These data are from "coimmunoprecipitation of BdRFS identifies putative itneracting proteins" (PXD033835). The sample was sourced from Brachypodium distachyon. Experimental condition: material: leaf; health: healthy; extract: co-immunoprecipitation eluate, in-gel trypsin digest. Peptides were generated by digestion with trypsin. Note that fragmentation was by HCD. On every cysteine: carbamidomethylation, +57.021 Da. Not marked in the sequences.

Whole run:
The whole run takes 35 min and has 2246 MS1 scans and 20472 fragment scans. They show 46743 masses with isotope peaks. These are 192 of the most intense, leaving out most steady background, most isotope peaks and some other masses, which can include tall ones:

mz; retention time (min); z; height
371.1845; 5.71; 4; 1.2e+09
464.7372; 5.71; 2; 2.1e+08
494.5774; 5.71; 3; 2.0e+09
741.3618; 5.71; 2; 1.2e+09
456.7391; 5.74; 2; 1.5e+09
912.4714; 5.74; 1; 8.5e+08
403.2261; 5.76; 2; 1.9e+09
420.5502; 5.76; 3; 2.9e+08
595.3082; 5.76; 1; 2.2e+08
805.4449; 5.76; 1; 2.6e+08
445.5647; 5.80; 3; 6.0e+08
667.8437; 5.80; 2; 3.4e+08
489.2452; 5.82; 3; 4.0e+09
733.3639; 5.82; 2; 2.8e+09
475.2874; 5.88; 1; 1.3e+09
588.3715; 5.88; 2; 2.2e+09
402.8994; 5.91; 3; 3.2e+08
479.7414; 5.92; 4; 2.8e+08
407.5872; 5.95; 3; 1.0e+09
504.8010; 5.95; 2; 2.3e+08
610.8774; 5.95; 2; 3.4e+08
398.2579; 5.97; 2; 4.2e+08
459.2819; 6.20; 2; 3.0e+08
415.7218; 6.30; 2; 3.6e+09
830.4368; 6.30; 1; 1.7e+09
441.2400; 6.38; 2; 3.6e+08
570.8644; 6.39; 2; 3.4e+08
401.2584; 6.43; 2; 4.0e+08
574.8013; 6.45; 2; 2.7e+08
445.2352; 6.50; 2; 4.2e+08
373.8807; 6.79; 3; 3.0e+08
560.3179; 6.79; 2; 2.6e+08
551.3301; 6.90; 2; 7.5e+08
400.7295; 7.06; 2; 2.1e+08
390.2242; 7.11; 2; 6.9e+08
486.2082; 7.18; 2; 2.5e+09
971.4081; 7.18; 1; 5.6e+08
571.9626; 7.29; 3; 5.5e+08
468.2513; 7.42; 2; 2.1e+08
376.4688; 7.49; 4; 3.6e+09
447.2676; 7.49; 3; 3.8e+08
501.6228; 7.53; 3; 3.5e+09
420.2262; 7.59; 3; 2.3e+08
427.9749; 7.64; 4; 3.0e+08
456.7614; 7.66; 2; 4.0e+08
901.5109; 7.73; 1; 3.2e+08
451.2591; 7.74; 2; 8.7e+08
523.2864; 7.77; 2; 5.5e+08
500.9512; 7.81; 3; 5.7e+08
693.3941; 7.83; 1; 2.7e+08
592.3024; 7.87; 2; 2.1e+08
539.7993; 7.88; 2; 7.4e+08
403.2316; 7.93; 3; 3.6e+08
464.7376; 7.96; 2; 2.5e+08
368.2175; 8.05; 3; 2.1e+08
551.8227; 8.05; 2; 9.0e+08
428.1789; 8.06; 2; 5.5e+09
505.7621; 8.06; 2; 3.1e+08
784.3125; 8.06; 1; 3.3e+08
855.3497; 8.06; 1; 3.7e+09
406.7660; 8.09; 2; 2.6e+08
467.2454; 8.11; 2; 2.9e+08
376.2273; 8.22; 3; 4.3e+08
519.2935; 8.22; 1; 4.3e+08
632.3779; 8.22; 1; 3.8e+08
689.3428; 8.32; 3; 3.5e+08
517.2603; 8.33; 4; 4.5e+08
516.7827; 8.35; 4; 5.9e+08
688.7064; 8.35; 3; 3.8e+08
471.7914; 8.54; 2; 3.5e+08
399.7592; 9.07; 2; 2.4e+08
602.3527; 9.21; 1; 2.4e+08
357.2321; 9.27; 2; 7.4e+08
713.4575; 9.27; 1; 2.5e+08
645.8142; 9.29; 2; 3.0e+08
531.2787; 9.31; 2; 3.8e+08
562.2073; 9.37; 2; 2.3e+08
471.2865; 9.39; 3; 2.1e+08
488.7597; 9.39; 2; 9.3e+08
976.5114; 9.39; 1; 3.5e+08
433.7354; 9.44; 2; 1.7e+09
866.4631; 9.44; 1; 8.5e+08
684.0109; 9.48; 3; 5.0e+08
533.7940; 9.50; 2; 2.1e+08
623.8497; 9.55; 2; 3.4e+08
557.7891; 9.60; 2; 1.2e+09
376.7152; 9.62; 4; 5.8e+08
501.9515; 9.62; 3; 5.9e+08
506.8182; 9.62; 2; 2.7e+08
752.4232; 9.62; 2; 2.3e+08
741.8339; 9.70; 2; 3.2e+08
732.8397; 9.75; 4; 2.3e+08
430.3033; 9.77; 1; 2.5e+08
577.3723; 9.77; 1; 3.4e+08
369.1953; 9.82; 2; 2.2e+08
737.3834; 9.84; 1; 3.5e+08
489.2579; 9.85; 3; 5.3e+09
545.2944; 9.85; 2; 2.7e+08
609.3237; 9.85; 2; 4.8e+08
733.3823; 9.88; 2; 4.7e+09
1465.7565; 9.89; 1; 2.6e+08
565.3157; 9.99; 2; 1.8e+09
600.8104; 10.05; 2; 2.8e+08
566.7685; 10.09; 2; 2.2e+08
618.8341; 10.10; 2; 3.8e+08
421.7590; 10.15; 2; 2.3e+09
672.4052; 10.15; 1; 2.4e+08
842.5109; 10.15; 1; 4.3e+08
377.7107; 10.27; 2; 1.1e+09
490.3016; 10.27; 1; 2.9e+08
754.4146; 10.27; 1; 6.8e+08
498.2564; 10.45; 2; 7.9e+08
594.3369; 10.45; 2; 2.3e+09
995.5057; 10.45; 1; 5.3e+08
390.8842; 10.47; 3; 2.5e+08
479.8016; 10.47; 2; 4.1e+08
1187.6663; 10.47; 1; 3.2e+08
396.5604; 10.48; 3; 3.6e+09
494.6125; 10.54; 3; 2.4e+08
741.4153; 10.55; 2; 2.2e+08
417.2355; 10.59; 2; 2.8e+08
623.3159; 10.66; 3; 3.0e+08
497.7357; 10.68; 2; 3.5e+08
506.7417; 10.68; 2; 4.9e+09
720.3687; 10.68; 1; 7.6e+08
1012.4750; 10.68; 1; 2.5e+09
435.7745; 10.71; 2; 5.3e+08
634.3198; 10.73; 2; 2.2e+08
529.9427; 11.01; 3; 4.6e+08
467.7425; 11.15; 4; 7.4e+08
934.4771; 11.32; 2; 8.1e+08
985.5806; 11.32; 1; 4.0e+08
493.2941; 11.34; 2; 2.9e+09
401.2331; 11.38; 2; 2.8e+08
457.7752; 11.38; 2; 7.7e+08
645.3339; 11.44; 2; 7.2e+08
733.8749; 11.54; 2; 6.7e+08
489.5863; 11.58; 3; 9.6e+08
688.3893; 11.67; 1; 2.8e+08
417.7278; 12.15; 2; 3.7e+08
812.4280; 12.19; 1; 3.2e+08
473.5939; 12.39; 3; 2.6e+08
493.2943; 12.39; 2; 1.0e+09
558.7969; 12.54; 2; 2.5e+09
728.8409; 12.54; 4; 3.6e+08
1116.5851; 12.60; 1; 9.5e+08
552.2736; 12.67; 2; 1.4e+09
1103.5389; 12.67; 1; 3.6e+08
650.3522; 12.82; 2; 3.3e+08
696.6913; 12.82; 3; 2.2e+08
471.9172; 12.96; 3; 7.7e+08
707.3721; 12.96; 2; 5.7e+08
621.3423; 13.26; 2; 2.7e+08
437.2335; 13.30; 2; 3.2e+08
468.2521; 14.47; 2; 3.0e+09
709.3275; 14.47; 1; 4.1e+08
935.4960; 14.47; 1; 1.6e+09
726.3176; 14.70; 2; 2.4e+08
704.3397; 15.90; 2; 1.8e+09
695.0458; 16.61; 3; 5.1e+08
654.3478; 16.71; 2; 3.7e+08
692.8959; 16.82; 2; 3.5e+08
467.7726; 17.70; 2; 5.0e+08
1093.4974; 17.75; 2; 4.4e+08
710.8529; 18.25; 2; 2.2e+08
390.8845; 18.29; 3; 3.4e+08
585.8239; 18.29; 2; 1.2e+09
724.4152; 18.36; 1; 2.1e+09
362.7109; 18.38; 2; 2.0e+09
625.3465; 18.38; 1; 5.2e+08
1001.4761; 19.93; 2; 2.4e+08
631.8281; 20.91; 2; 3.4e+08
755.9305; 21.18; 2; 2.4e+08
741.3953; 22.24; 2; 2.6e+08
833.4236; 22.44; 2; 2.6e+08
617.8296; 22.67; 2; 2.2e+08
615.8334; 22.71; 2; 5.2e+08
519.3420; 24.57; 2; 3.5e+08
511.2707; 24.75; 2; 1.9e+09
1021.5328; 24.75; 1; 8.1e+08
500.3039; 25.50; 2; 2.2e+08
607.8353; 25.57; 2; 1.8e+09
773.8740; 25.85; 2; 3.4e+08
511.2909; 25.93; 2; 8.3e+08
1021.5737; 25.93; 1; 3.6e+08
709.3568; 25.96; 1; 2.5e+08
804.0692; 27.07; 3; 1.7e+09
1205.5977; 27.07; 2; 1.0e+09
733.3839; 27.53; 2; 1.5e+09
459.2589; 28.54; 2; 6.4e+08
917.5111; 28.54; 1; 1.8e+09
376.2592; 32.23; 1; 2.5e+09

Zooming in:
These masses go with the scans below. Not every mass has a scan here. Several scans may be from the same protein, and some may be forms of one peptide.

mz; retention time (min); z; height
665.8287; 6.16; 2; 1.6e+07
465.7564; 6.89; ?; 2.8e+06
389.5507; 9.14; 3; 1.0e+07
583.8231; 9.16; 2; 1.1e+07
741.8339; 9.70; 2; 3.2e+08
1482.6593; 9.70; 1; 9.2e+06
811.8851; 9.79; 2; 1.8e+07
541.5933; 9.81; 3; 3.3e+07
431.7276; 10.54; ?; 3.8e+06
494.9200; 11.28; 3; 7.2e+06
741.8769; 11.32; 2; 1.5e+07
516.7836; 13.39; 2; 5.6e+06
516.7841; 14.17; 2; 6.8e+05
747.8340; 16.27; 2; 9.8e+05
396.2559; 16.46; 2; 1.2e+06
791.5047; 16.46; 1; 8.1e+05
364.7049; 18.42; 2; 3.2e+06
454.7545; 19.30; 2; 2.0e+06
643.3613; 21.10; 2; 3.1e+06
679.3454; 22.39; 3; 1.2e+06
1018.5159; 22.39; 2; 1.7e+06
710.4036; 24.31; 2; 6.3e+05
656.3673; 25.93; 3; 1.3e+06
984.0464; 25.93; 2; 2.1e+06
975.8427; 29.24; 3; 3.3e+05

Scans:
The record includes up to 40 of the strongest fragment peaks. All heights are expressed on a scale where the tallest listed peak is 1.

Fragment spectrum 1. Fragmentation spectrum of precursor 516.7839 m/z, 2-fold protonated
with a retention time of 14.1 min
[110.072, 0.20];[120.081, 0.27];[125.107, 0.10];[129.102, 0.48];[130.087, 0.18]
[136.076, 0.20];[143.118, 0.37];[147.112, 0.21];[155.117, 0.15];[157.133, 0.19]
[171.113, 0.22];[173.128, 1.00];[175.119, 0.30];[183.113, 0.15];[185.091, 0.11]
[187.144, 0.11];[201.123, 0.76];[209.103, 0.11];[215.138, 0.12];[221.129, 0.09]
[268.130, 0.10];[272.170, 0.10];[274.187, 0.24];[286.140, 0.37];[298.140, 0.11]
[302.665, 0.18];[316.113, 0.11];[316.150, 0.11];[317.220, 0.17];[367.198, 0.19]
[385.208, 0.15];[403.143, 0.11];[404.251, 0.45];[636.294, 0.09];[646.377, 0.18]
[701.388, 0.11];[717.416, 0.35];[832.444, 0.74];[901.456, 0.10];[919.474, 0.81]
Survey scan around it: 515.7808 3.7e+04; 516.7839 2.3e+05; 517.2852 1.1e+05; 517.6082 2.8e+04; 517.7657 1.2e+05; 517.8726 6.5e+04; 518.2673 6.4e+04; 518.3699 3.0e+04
Candidates:
1. LSDAEISGLK [99%]
From: Histidinol dehydrogenase, chloroplastic (LOC100824469, I1GR09)
Peaks accounted for:
y1: 147.112
y3: 317.220
y4: 404.251
y6: 646.377
y7: 717.416
y8: 832.444
y9: 919.474
b2: 201.123
b3: 316.150
y1-H2O: 129.102
y1-NH3: 130.087
y9-H2O: 901.456
b2-H2O: 183.113
b3-H2O: 298.140
a2: 173.128
internal-GL-CO: 143.118
internal-GL: 171.113
internal-DAE: 316.113
internal-SDAE: 403.143

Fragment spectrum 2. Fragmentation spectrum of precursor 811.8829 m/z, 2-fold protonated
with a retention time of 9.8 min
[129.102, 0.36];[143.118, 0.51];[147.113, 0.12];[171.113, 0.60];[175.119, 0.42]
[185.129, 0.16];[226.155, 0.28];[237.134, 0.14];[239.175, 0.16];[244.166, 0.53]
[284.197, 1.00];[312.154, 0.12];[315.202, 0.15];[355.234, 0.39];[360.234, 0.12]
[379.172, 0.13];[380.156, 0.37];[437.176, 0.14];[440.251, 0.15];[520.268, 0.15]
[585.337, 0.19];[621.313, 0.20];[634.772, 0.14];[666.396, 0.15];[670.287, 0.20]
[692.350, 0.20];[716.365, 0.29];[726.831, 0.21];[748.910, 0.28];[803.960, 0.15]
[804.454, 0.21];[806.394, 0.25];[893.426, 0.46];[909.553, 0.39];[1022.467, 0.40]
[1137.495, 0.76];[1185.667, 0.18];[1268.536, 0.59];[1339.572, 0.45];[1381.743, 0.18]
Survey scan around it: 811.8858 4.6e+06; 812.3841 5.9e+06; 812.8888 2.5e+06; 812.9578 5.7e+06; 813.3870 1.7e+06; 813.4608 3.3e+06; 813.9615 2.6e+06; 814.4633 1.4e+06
Candidates:
1. GILAMDESNATCGKR [99%]
From: Fructose-bisphosphate aldolase (LOC100836194, I1IN47)
Peaks accounted for:
y1: 175.119
y3: 360.234
y4: 520.268
y5: 621.313
y6: 692.350
y7: 806.394
y8: 893.426
y9: 1022.467
y10: 1137.495
y11: 1268.536
y11²⁺: 634.772
y12: 1339.572
y12²⁺: 670.287
y13²⁺: 726.831
b2: 171.113
b3: 284.197
b4: 355.234
a2: 143.118
internal-LA: 185.129

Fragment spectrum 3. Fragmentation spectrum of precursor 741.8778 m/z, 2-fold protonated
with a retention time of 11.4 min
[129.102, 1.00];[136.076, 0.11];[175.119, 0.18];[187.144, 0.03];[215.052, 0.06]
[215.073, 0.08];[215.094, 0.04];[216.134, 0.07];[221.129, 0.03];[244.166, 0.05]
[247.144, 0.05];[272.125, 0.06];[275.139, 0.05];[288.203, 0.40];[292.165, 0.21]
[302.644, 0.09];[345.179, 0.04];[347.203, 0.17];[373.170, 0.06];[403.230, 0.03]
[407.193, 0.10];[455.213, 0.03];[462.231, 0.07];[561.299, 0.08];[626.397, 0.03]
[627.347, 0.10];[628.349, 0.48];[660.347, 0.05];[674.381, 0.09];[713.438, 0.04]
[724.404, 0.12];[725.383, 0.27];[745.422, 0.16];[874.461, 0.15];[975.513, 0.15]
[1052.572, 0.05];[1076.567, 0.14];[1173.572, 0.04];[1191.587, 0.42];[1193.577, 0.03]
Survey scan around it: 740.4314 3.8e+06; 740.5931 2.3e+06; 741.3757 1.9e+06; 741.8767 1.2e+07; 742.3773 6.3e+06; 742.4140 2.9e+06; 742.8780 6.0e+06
Candidates:
1. YKDTTEALVDATR [98%]
From: NAD-dependent epimerase/dehydratase domain-containing protein (LOC100842525, I1GSM3)
Peaks accounted for:
y1: 175.119
y3: 347.203
y4: 462.231
y5: 561.299
y6: 674.381
y7: 745.422
y8: 874.461
y9: 975.513
y10: 1076.567
y11: 1191.587
y12²⁺: 660.347
b2: 292.165
b3: 407.193
y11-H2O: 1173.572
b2-NH3: 275.139
internal-KDT: 345.179
immonium Y: 136.076

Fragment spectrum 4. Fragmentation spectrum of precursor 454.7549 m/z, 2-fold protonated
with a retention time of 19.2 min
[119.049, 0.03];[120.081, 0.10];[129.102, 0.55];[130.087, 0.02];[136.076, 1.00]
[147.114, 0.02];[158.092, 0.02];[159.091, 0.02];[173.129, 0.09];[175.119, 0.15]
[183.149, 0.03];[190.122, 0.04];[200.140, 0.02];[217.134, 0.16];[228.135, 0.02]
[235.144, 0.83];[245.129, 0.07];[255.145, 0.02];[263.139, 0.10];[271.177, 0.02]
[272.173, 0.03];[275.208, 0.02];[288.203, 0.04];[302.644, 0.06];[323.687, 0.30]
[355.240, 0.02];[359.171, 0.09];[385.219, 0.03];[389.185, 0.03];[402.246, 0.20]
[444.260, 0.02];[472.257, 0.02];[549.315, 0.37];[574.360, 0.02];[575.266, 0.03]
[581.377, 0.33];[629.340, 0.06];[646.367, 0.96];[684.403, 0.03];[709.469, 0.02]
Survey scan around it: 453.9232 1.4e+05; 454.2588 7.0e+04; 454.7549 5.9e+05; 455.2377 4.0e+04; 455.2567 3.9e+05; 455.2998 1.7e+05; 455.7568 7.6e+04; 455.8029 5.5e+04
Candidates:
1. YVPFNLR [90%]
From: Large ribosomal subunit protein uL15/eL18 domain-containing protein (LOC100827203, I1H7Z7)
Peaks accounted for:
y1: 175.119
y2: 288.203
y3: 402.246
y4: 549.315
y5: 646.367
y5²⁺: 323.687
b2: 263.139
y1-NH3: 158.092
y2-NH3: 271.177
y3-NH3: 385.219
y5-NH3: 629.340
b2-H2O: 245.129
a2: 235.144
internal-NL-CO: 200.140
internal-NL: 228.135
internal-PFN: 359.171
internal-PFNL: 472.257
immonium F: 120.081
immonium Y: 136.076

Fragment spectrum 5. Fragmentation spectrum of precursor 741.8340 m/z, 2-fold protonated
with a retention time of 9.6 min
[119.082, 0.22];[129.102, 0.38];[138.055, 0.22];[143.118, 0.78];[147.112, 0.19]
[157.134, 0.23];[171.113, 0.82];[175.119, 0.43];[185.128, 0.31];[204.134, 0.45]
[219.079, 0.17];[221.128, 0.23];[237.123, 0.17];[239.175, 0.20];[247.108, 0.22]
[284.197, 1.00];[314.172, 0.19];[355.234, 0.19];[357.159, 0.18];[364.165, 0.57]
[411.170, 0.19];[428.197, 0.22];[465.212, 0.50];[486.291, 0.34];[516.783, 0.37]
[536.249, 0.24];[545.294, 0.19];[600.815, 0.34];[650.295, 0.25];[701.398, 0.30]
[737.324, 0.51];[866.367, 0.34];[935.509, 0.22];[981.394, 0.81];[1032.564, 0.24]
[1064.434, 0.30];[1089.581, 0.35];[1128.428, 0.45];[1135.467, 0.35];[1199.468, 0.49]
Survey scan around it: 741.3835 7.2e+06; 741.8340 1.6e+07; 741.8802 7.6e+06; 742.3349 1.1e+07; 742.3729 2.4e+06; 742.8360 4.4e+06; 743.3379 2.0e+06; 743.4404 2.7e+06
Relative to scan 2, the neutral mass is about 140.10 Da lighter. Recurring here: scan 2's b2, b3 and b4. Shifted by that mass: scan 2's y11 to 1128.428 (y10 here), y12 to 1199.468 (y11 here).
Candidates:
1. GILAM(+15.99)DESNATCGK [99%]
From: Fructose-bisphosphate aldolase (LOC100836194, I1IN47)
Peaks accounted for:
y1: 147.112
y2: 204.134
y3: 364.165
y4: 465.212
y5: 536.249
y6: 650.295
y7: 737.324
y8: 866.367
y9: 981.394
y10: 1128.428
y11: 1199.468
b2: 171.113
b3: 284.197
b4: 355.234
y1-H2O: 129.102
y10-CH4SO: 1064.434
y11-CH4SO: 1135.467
a2: 143.118
internal-LA-CO: 157.134
internal-LA: 185.128
internal-AM(+15.99): 219.079

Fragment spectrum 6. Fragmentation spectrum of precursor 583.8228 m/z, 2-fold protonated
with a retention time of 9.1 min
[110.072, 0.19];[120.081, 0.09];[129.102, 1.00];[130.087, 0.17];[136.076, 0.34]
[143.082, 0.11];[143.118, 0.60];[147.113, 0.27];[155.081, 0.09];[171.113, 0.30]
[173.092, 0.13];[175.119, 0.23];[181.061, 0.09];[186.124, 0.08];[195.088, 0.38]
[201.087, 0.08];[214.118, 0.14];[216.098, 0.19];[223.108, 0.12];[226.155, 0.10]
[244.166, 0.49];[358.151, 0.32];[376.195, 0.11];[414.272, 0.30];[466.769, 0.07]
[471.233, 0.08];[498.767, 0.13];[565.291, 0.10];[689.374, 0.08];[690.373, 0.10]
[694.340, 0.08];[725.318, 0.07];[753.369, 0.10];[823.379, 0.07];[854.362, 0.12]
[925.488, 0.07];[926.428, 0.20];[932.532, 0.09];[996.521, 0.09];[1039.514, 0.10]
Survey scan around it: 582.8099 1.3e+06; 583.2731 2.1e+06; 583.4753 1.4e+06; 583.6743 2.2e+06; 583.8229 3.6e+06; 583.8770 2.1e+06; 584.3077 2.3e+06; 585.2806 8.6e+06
Candidates:
1. GIAGGM(+15.99)HIGLPK [90%]
From: Large ribosomal subunit protein uL15/eL18 domain-containing protein (LOC100827203, I1H7Z7)
Peaks accounted for:
y1: 147.113
y2: 244.166
y4: 414.272
y9: 925.488
y10: 996.521
y10²⁺: 498.767
b2: 171.113
b8: 753.369
y1-H2O: 129.102
y1-NH3: 130.087
y2-H2O: 226.155
y10-CH4SO: 932.532
y10-CH4SO²⁺: 466.769
b8-CH4SO: 689.374
a2: 143.118
immonium H: 110.072

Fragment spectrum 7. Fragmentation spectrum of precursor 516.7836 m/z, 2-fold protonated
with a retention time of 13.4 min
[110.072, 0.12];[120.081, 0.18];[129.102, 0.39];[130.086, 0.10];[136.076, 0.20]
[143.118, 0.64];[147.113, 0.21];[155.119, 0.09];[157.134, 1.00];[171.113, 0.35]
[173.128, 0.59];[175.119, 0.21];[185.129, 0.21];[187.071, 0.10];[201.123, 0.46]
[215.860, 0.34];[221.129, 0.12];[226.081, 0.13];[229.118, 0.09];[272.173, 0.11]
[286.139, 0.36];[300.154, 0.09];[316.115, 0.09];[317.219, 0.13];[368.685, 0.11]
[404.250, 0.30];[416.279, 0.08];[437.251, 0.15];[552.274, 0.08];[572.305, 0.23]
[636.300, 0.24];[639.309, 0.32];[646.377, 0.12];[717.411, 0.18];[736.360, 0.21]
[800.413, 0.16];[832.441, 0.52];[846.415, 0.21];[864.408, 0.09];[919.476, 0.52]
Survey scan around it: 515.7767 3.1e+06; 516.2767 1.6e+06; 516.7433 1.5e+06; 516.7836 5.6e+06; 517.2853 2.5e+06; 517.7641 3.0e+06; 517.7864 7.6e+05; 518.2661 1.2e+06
The same precursor as scan 1. Shared peaks include scan 1's b2, y1, y3, y4, y6, y7, y8 and y9.
Candidates:
1. LSDAEISGLK [99%]
From: Histidinol dehydrogenase, chloroplastic (LOC100824469, I1GR09)
Peaks accounted for:
y1: 147.113
y3: 317.219
y4: 404.250
y6: 646.377
y7: 717.411
y8: 832.441
y9: 919.476
b2: 201.123
y1-H2O: 129.102
y1-NH3: 130.086
a2: 173.128
internal-DAE: 316.115

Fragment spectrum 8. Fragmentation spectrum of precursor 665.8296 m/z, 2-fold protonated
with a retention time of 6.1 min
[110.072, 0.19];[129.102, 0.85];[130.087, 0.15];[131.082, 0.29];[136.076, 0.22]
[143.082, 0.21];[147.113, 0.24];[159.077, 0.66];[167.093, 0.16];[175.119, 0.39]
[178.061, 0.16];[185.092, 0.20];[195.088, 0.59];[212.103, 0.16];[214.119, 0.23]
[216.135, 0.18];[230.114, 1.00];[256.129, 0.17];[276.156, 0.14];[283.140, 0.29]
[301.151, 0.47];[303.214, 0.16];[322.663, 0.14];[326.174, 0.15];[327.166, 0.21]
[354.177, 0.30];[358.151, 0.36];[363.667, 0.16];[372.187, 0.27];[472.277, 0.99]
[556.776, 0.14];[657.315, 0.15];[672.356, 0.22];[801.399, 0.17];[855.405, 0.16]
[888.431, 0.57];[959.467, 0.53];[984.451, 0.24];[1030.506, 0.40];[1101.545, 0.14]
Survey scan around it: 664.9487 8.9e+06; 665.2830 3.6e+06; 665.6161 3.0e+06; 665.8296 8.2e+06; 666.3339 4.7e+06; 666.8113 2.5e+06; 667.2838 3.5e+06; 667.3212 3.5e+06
Candidates:
1. SAAAAASEAEPVEK [99%]
From: Large ribosomal subunit protein uL15/eL18 domain-containing protein (LOC100827203, I1H7Z7)
Peaks accounted for:
y1: 147.113
y2: 276.156
y4: 472.277
y6: 672.356
y7: 801.399
y8: 888.431
y9: 959.467
y10: 1030.506
y11: 1101.545
b2: 159.077
b3: 230.114
b4: 301.151
b5: 372.187
y1-H2O: 129.102
y1-NH3: 130.087
b3-H2O: 212.103
b4-H2O: 283.140
b5-H2O: 354.177
a2: 131.082
parent-NH3²⁺: 657.315
internal-AA: 143.082
internal-AAA: 214.119
internal-EPV: 326.174

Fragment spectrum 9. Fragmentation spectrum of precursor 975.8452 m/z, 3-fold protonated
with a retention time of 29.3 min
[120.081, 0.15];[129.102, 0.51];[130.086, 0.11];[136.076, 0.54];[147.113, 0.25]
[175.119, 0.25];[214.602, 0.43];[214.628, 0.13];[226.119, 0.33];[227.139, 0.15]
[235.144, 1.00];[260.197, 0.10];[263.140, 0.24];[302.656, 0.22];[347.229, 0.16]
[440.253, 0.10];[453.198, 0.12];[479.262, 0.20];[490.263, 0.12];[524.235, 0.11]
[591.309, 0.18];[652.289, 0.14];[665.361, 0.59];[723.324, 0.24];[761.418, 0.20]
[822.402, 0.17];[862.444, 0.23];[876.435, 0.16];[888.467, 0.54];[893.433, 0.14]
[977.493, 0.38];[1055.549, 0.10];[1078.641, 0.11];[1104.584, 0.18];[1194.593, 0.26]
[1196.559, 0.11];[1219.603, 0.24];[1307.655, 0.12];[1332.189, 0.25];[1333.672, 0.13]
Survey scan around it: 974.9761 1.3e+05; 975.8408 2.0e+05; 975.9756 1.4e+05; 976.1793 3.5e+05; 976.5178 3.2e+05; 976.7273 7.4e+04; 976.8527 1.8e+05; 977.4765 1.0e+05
Candidates:
1. YVPFNLRDIAQGGFKDGEEISLESLK [60%]
From: Large ribosomal subunit protein uL15/eL18 domain-containing protein (LOC100827203, I1H7Z7), if the peptide is right
Peaks accounted for:
y1: 147.113
y2: 260.197
y3: 347.229
y10: 1104.584
y11: 1219.603
y24²⁺: 1332.189
y24³⁺: 888.467
b2: 263.140
y1-H2O: 129.102
y1-NH3: 130.086
a2: 235.144
immonium F: 120.081
immonium Y: 136.076

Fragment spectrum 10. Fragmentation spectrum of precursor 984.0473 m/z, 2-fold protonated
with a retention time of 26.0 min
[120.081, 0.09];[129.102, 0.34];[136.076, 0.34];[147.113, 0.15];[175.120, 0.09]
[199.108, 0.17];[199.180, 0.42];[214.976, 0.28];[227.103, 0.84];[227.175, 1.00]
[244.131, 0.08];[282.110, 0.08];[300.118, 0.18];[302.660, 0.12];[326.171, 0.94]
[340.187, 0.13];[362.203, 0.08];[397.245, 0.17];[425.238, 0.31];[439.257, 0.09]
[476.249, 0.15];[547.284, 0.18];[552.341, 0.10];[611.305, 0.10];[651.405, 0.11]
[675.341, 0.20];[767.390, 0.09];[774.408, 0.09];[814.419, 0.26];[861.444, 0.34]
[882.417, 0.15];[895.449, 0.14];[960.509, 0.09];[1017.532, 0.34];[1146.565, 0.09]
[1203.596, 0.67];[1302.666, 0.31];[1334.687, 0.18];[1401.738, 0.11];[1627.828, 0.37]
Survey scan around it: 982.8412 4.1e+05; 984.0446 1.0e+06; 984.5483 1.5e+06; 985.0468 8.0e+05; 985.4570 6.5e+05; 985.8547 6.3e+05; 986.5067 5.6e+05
Candidates:
1. LLIPEVVGEGVSVQANTNK [99%]
From: NAD-dependent epimerase/dehydratase domain-containing protein (LOC100842525, I1GSM3)
Peaks accounted for:
y1: 147.113
y3: 362.203
y4: 476.249
y5: 547.284
y6: 675.341
y7: 774.408
y8: 861.444
y9: 960.509
y10: 1017.532
y11: 1146.565
y12: 1203.596
y13: 1302.666
y14: 1401.738
y16: 1627.828
y16²⁺: 814.419
b2: 227.175
y1-H2O: 129.102
y2-NH3: 244.131
a2: 199.180
internal-PE-CO: 199.108
internal-PE: 227.103
internal-PEV: 326.171
internal-IPE: 340.187
internal-PEVV: 425.238
internal-IPEV: 439.257
internal-PEVVGE: 611.305

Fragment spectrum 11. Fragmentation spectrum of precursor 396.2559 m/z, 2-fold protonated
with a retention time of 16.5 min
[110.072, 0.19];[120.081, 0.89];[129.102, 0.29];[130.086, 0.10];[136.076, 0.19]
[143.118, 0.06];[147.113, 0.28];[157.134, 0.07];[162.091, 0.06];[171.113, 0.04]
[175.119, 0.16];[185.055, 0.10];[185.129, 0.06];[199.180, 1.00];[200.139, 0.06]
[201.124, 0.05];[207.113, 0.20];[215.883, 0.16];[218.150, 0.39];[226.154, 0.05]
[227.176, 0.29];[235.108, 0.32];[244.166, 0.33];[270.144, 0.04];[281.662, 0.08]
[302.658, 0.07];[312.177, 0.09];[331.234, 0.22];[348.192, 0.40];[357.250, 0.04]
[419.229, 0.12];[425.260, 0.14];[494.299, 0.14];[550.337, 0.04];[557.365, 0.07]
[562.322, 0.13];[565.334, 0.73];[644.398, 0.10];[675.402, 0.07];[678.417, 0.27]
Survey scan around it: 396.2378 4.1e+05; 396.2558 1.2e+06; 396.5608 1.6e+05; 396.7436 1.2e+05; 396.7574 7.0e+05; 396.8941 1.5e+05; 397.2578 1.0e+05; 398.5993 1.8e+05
Candidates:
1. LLAYLAK [99%]
From: Small ribosomal subunit protein uS15c (rps15-A, B3TN95)
Peaks accounted for:
y1: 147.113
y2: 218.150
y3: 331.234
y4: 494.299
y5: 565.334
y6: 678.417
b2: 227.176
y1-H2O: 129.102
y1-NH3: 130.086
y2-H2O: 200.139
y2-NH3: 201.124
a2: 199.180
internal-LA-CO: 157.134
internal-LA: 185.129
internal-AY-CO: 207.113
internal-AY: 235.108
internal-LAY: 348.192
internal-AYLA: 419.229
immonium Y: 136.076

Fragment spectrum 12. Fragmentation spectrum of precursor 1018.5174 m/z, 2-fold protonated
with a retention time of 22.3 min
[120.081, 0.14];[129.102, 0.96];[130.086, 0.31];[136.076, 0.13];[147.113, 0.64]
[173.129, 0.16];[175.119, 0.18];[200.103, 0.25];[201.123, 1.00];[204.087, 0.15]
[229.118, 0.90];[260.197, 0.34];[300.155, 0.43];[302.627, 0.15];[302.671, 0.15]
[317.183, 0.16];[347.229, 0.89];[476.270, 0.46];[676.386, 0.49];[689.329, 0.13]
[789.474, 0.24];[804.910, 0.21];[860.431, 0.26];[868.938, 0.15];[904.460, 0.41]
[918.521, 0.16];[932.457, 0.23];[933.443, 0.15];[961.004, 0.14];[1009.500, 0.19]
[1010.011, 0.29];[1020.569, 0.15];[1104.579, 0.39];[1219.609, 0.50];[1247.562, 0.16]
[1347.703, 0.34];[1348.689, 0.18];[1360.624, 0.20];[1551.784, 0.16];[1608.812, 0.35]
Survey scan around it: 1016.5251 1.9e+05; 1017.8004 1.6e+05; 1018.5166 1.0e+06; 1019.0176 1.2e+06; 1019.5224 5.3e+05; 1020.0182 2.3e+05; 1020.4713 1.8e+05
Candidates:
1. DIAQGGFKDGEEISLESLK [99%]
From: Large ribosomal subunit protein uL15/eL18 domain-containing protein (LOC100827203, I1H7Z7)
Peaks accounted for:
y1: 147.113
y2: 260.197
y3: 347.229
y4: 476.270
y6: 676.386
y7: 789.474
y8: 918.521
y10: 1104.579
y11: 1219.609
y12: 1347.703
y14: 1551.784
y15: 1608.812
y15²⁺: 804.910
y16²⁺: 868.938
y17²⁺: 904.460
y18²⁺: 961.004
b2: 229.118
b3: 300.155
b7: 689.329
b9: 932.457
b12: 1247.562
y1-H2O: 129.102
y1-NH3: 130.086
y16-NH3²⁺: 860.431
a2: 201.123
parent-H2O²⁺: 1009.500
parent-NH3²⁺: 1010.011
internal-AQ: 200.103
immonium F: 120.081

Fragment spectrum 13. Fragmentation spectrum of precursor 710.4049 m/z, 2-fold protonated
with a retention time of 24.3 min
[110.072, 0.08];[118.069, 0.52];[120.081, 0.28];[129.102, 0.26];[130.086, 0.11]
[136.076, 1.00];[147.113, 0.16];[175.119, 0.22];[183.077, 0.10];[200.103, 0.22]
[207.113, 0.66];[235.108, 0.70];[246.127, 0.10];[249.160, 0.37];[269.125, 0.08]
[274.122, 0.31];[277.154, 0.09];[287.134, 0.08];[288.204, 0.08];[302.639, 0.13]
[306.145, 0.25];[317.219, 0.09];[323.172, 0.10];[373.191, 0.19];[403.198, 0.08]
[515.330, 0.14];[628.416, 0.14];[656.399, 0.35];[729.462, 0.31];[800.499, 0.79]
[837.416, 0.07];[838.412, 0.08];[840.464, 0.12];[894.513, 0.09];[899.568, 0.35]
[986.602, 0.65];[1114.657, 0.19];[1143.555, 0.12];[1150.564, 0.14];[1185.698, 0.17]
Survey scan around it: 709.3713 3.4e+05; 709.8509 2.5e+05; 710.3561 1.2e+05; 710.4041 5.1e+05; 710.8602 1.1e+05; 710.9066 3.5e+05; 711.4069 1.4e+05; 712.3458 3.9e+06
Candidates:
1. AYAQSVATLNLLR [99%]
From: Phospho-2-dehydro-3-deoxyheptonate aldolase (LOC100823133, I1GSB3)
Peaks accounted for:
y1: 175.119
y2: 288.204
y4: 515.330
y5: 628.416
y6: 729.462
y7: 800.499
y8: 899.568
y9: 986.602
y10: 1114.657
y11: 1185.698
b2: 235.108
b3: 306.145
a2: 207.113
internal-AQ: 200.103
internal-AQS-H2O: 269.125
internal-AQS: 287.134
immonium Y: 136.076

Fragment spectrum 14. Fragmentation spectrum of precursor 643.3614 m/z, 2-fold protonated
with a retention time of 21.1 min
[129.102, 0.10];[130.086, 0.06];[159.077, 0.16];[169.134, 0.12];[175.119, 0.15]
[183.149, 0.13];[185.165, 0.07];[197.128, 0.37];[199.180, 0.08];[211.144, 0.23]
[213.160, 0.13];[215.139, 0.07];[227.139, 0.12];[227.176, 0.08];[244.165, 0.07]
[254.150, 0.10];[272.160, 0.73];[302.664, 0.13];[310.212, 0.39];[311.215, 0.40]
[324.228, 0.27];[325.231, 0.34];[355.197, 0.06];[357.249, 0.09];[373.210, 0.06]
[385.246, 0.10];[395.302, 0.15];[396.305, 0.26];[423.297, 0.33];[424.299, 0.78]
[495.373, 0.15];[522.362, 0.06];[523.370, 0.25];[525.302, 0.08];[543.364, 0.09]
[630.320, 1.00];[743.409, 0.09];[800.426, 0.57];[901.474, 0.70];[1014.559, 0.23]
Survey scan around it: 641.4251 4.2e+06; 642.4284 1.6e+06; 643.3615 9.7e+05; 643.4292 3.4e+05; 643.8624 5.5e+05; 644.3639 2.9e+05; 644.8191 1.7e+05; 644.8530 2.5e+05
Candidates:
1. TGLLTGLPGATER [99%]
From: NAD-dependent epimerase/dehydratase domain-containing protein (LOC100842525, I1GSM3)
Peaks accounted for:
y1: 175.119
y6: 630.320
y7: 743.409
y8: 800.426
y9: 901.474
y10: 1014.559
b2: 159.077
b3: 272.160
b4: 385.246
b3-H2O: 254.150
b6-H2O: 525.302
a3: 244.165
a4: 357.249
internal-LP-CO: 183.149
internal-LT-H2O: 197.128
internal-LL-CO: 199.180
internal-LP: 211.144
internal-LT: 215.139
internal-LL: 227.176

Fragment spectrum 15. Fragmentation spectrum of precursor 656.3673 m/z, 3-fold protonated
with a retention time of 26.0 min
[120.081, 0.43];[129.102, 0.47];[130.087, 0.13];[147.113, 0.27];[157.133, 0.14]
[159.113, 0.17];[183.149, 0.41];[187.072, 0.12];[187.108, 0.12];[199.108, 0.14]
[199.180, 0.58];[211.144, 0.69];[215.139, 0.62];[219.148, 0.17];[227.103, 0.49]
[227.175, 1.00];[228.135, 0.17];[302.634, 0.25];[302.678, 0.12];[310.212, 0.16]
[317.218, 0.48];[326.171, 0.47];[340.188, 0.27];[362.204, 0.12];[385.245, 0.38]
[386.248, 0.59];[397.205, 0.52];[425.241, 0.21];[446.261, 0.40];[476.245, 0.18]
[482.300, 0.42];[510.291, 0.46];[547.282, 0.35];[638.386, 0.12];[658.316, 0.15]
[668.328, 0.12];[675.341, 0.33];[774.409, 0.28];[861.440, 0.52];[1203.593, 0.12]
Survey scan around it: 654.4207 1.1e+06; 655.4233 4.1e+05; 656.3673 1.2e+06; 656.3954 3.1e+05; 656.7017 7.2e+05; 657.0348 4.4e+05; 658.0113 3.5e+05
The same neutral mass as scan 10, in a different charge state and at about the same time. The peaks in common include scan 10's y1, y3, y4, y5, y6, y7, y8 and y12.
Candidates:
1. LLIPEVVGEGVSVQANTNK [99%]
From: NAD-dependent epimerase/dehydratase domain-containing protein (LOC100842525, I1GSM3)
Peaks accounted for:
y1: 147.113
y3: 362.204
y4: 476.245
y5: 547.282
y6: 675.341
y7: 774.409
y8: 861.440
y12: 1203.593
b2: 227.175
y1-H2O: 129.102
y1-NH3: 130.087
y6-NH3: 658.316
a2: 199.180
internal-PEV: 326.171
internal-IPE: 340.188
internal-PEVV: 425.241

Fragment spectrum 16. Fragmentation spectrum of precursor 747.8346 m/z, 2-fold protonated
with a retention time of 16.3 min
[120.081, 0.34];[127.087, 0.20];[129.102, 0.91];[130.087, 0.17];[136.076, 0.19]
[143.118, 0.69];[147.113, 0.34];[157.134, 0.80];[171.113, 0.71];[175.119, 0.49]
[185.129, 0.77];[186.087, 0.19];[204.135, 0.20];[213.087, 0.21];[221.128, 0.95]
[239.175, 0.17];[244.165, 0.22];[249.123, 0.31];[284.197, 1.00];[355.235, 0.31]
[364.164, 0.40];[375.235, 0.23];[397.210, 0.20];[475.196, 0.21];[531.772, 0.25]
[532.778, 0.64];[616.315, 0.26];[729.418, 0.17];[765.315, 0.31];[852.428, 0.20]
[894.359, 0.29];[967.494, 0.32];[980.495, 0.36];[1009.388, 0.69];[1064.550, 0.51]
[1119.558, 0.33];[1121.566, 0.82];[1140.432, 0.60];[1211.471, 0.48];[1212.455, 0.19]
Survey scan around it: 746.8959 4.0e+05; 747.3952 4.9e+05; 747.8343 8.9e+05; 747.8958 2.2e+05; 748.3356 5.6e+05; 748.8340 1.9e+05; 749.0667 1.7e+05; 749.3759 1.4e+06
Candidates:
1. GILAMDESNAT(+27.99)CGK [45%]
2. GILAMDES(+27.99)NATCGK [45%]
From: Fructose-bisphosphate aldolase (LOC100836194, I1IN47)
Peaks accounted for, assuming the first:
y1: 147.113
y2: 204.135
y3: 364.164
y7: 765.315
y8: 894.359
y9: 1009.388
y10: 1140.432
y11: 1211.471
b2: 171.113
b3: 284.197
b4: 355.235
y1-H2O: 129.102
y1-NH3: 130.087
y4-H2O: 475.196
a2: 143.118

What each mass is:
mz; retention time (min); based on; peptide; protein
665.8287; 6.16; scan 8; SAAAAASEAEPVEK; Large ribosomal subunit protein uL15/eL18 domain-containing protein (I1H7Z7)
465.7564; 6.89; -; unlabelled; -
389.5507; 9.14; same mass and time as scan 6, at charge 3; GIAGGM(+15.99)HIGLPK; Large ribosomal subunit protein uL15/eL18 domain-containing protein (I1H7Z7)
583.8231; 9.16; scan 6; GIAGGM(+15.99)HIGLPK; Large ribosomal subunit protein uL15/eL18 domain-containing protein (I1H7Z7)
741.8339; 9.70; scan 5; GILAM(+15.99)DESNATCGK; Fructose-bisphosphate aldolase (I1IN47)
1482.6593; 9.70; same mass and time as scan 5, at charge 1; GILAM(+15.99)DESNATCGK; Fructose-bisphosphate aldolase (I1IN47)
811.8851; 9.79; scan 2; GILAMDESNATCGKR; Fructose-bisphosphate aldolase (I1IN47)
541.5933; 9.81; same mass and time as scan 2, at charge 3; GILAMDESNATCGKR; Fructose-bisphosphate aldolase (I1IN47)
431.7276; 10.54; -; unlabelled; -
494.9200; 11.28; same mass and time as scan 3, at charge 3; YKDTTEALVDATR; NAD-dependent epimerase/dehydratase domain-containing protein (I1GSM3)
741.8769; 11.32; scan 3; YKDTTEALVDATR; NAD-dependent epimerase/dehydratase domain-containing protein (I1GSM3)
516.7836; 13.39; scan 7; LSDAEISGLK; Histidinol dehydrogenase, chloroplastic (I1GR09)
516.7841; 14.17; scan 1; LSDAEISGLK; Histidinol dehydrogenase, chloroplastic (I1GR09)
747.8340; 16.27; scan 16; GILAMDESNAT(+27.99)CGK (site uncertain); Fructose-bisphosphate aldolase (I1IN47)
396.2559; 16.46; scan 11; LLAYLAK; rps15-A
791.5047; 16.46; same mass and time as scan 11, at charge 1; LLAYLAK; rps15-A
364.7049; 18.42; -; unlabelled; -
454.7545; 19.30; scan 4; YVPFNLR; Large ribosomal subunit protein uL15/eL18 domain-containing protein (I1H7Z7)
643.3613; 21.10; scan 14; TGLLTGLPGATER; NAD-dependent epimerase/dehydratase domain-containing protein (I1GSM3)
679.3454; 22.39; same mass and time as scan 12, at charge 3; DIAQGGFKDGEEISLESLK; Large ribosomal subunit protein uL15/eL18 domain-containing protein (I1H7Z7)
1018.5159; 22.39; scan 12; DIAQGGFKDGEEISLESLK; Large ribosomal subunit protein uL15/eL18 domain-containing protein (I1H7Z7)
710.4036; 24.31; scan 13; AYAQSVATLNLLR; Phospho-2-dehydro-3-deoxyheptonate aldolase (I1GSB3)
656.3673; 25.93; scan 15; LLIPEVVGEGVSVQANTNK; NAD-dependent epimerase/dehydratase domain-containing protein (I1GSM3)
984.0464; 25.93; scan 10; LLIPEVVGEGVSVQANTNK; NAD-dependent epimerase/dehydratase domain-containing protein (I1GSM3)
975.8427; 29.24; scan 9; YVPFNLRDIAQGGFKDGEEISLESLK (uncertain); Large ribosomal subunit protein uL15/eL18 domain-containing protein (I1H7Z7), if the peptide is right

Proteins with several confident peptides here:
- Scans 2, 5 and 16: 2 peptides of Fructose-bisphosphate aldolase (LOC100836194, I1IN47). These scans cover residues 58-72 of its 388 residues.
- Scans 3, 10, 14 and 15: 3 peptides of NAD-dependent epimerase/dehydratase domain-containing protein (LOC100842525, I1GSM3). These scans cover residues 41-53, 93-105 and 291-309 of its 338 residues.
- Scans 4, 6, 8 and 12: 4 peptides of Large ribosomal subunit protein uL15/eL18 domain-containing protein (LOC100827203, I1H7Z7). These scans cover residues 57-70 and 136-173 of its 263 residues. Scan 9 may belong here too.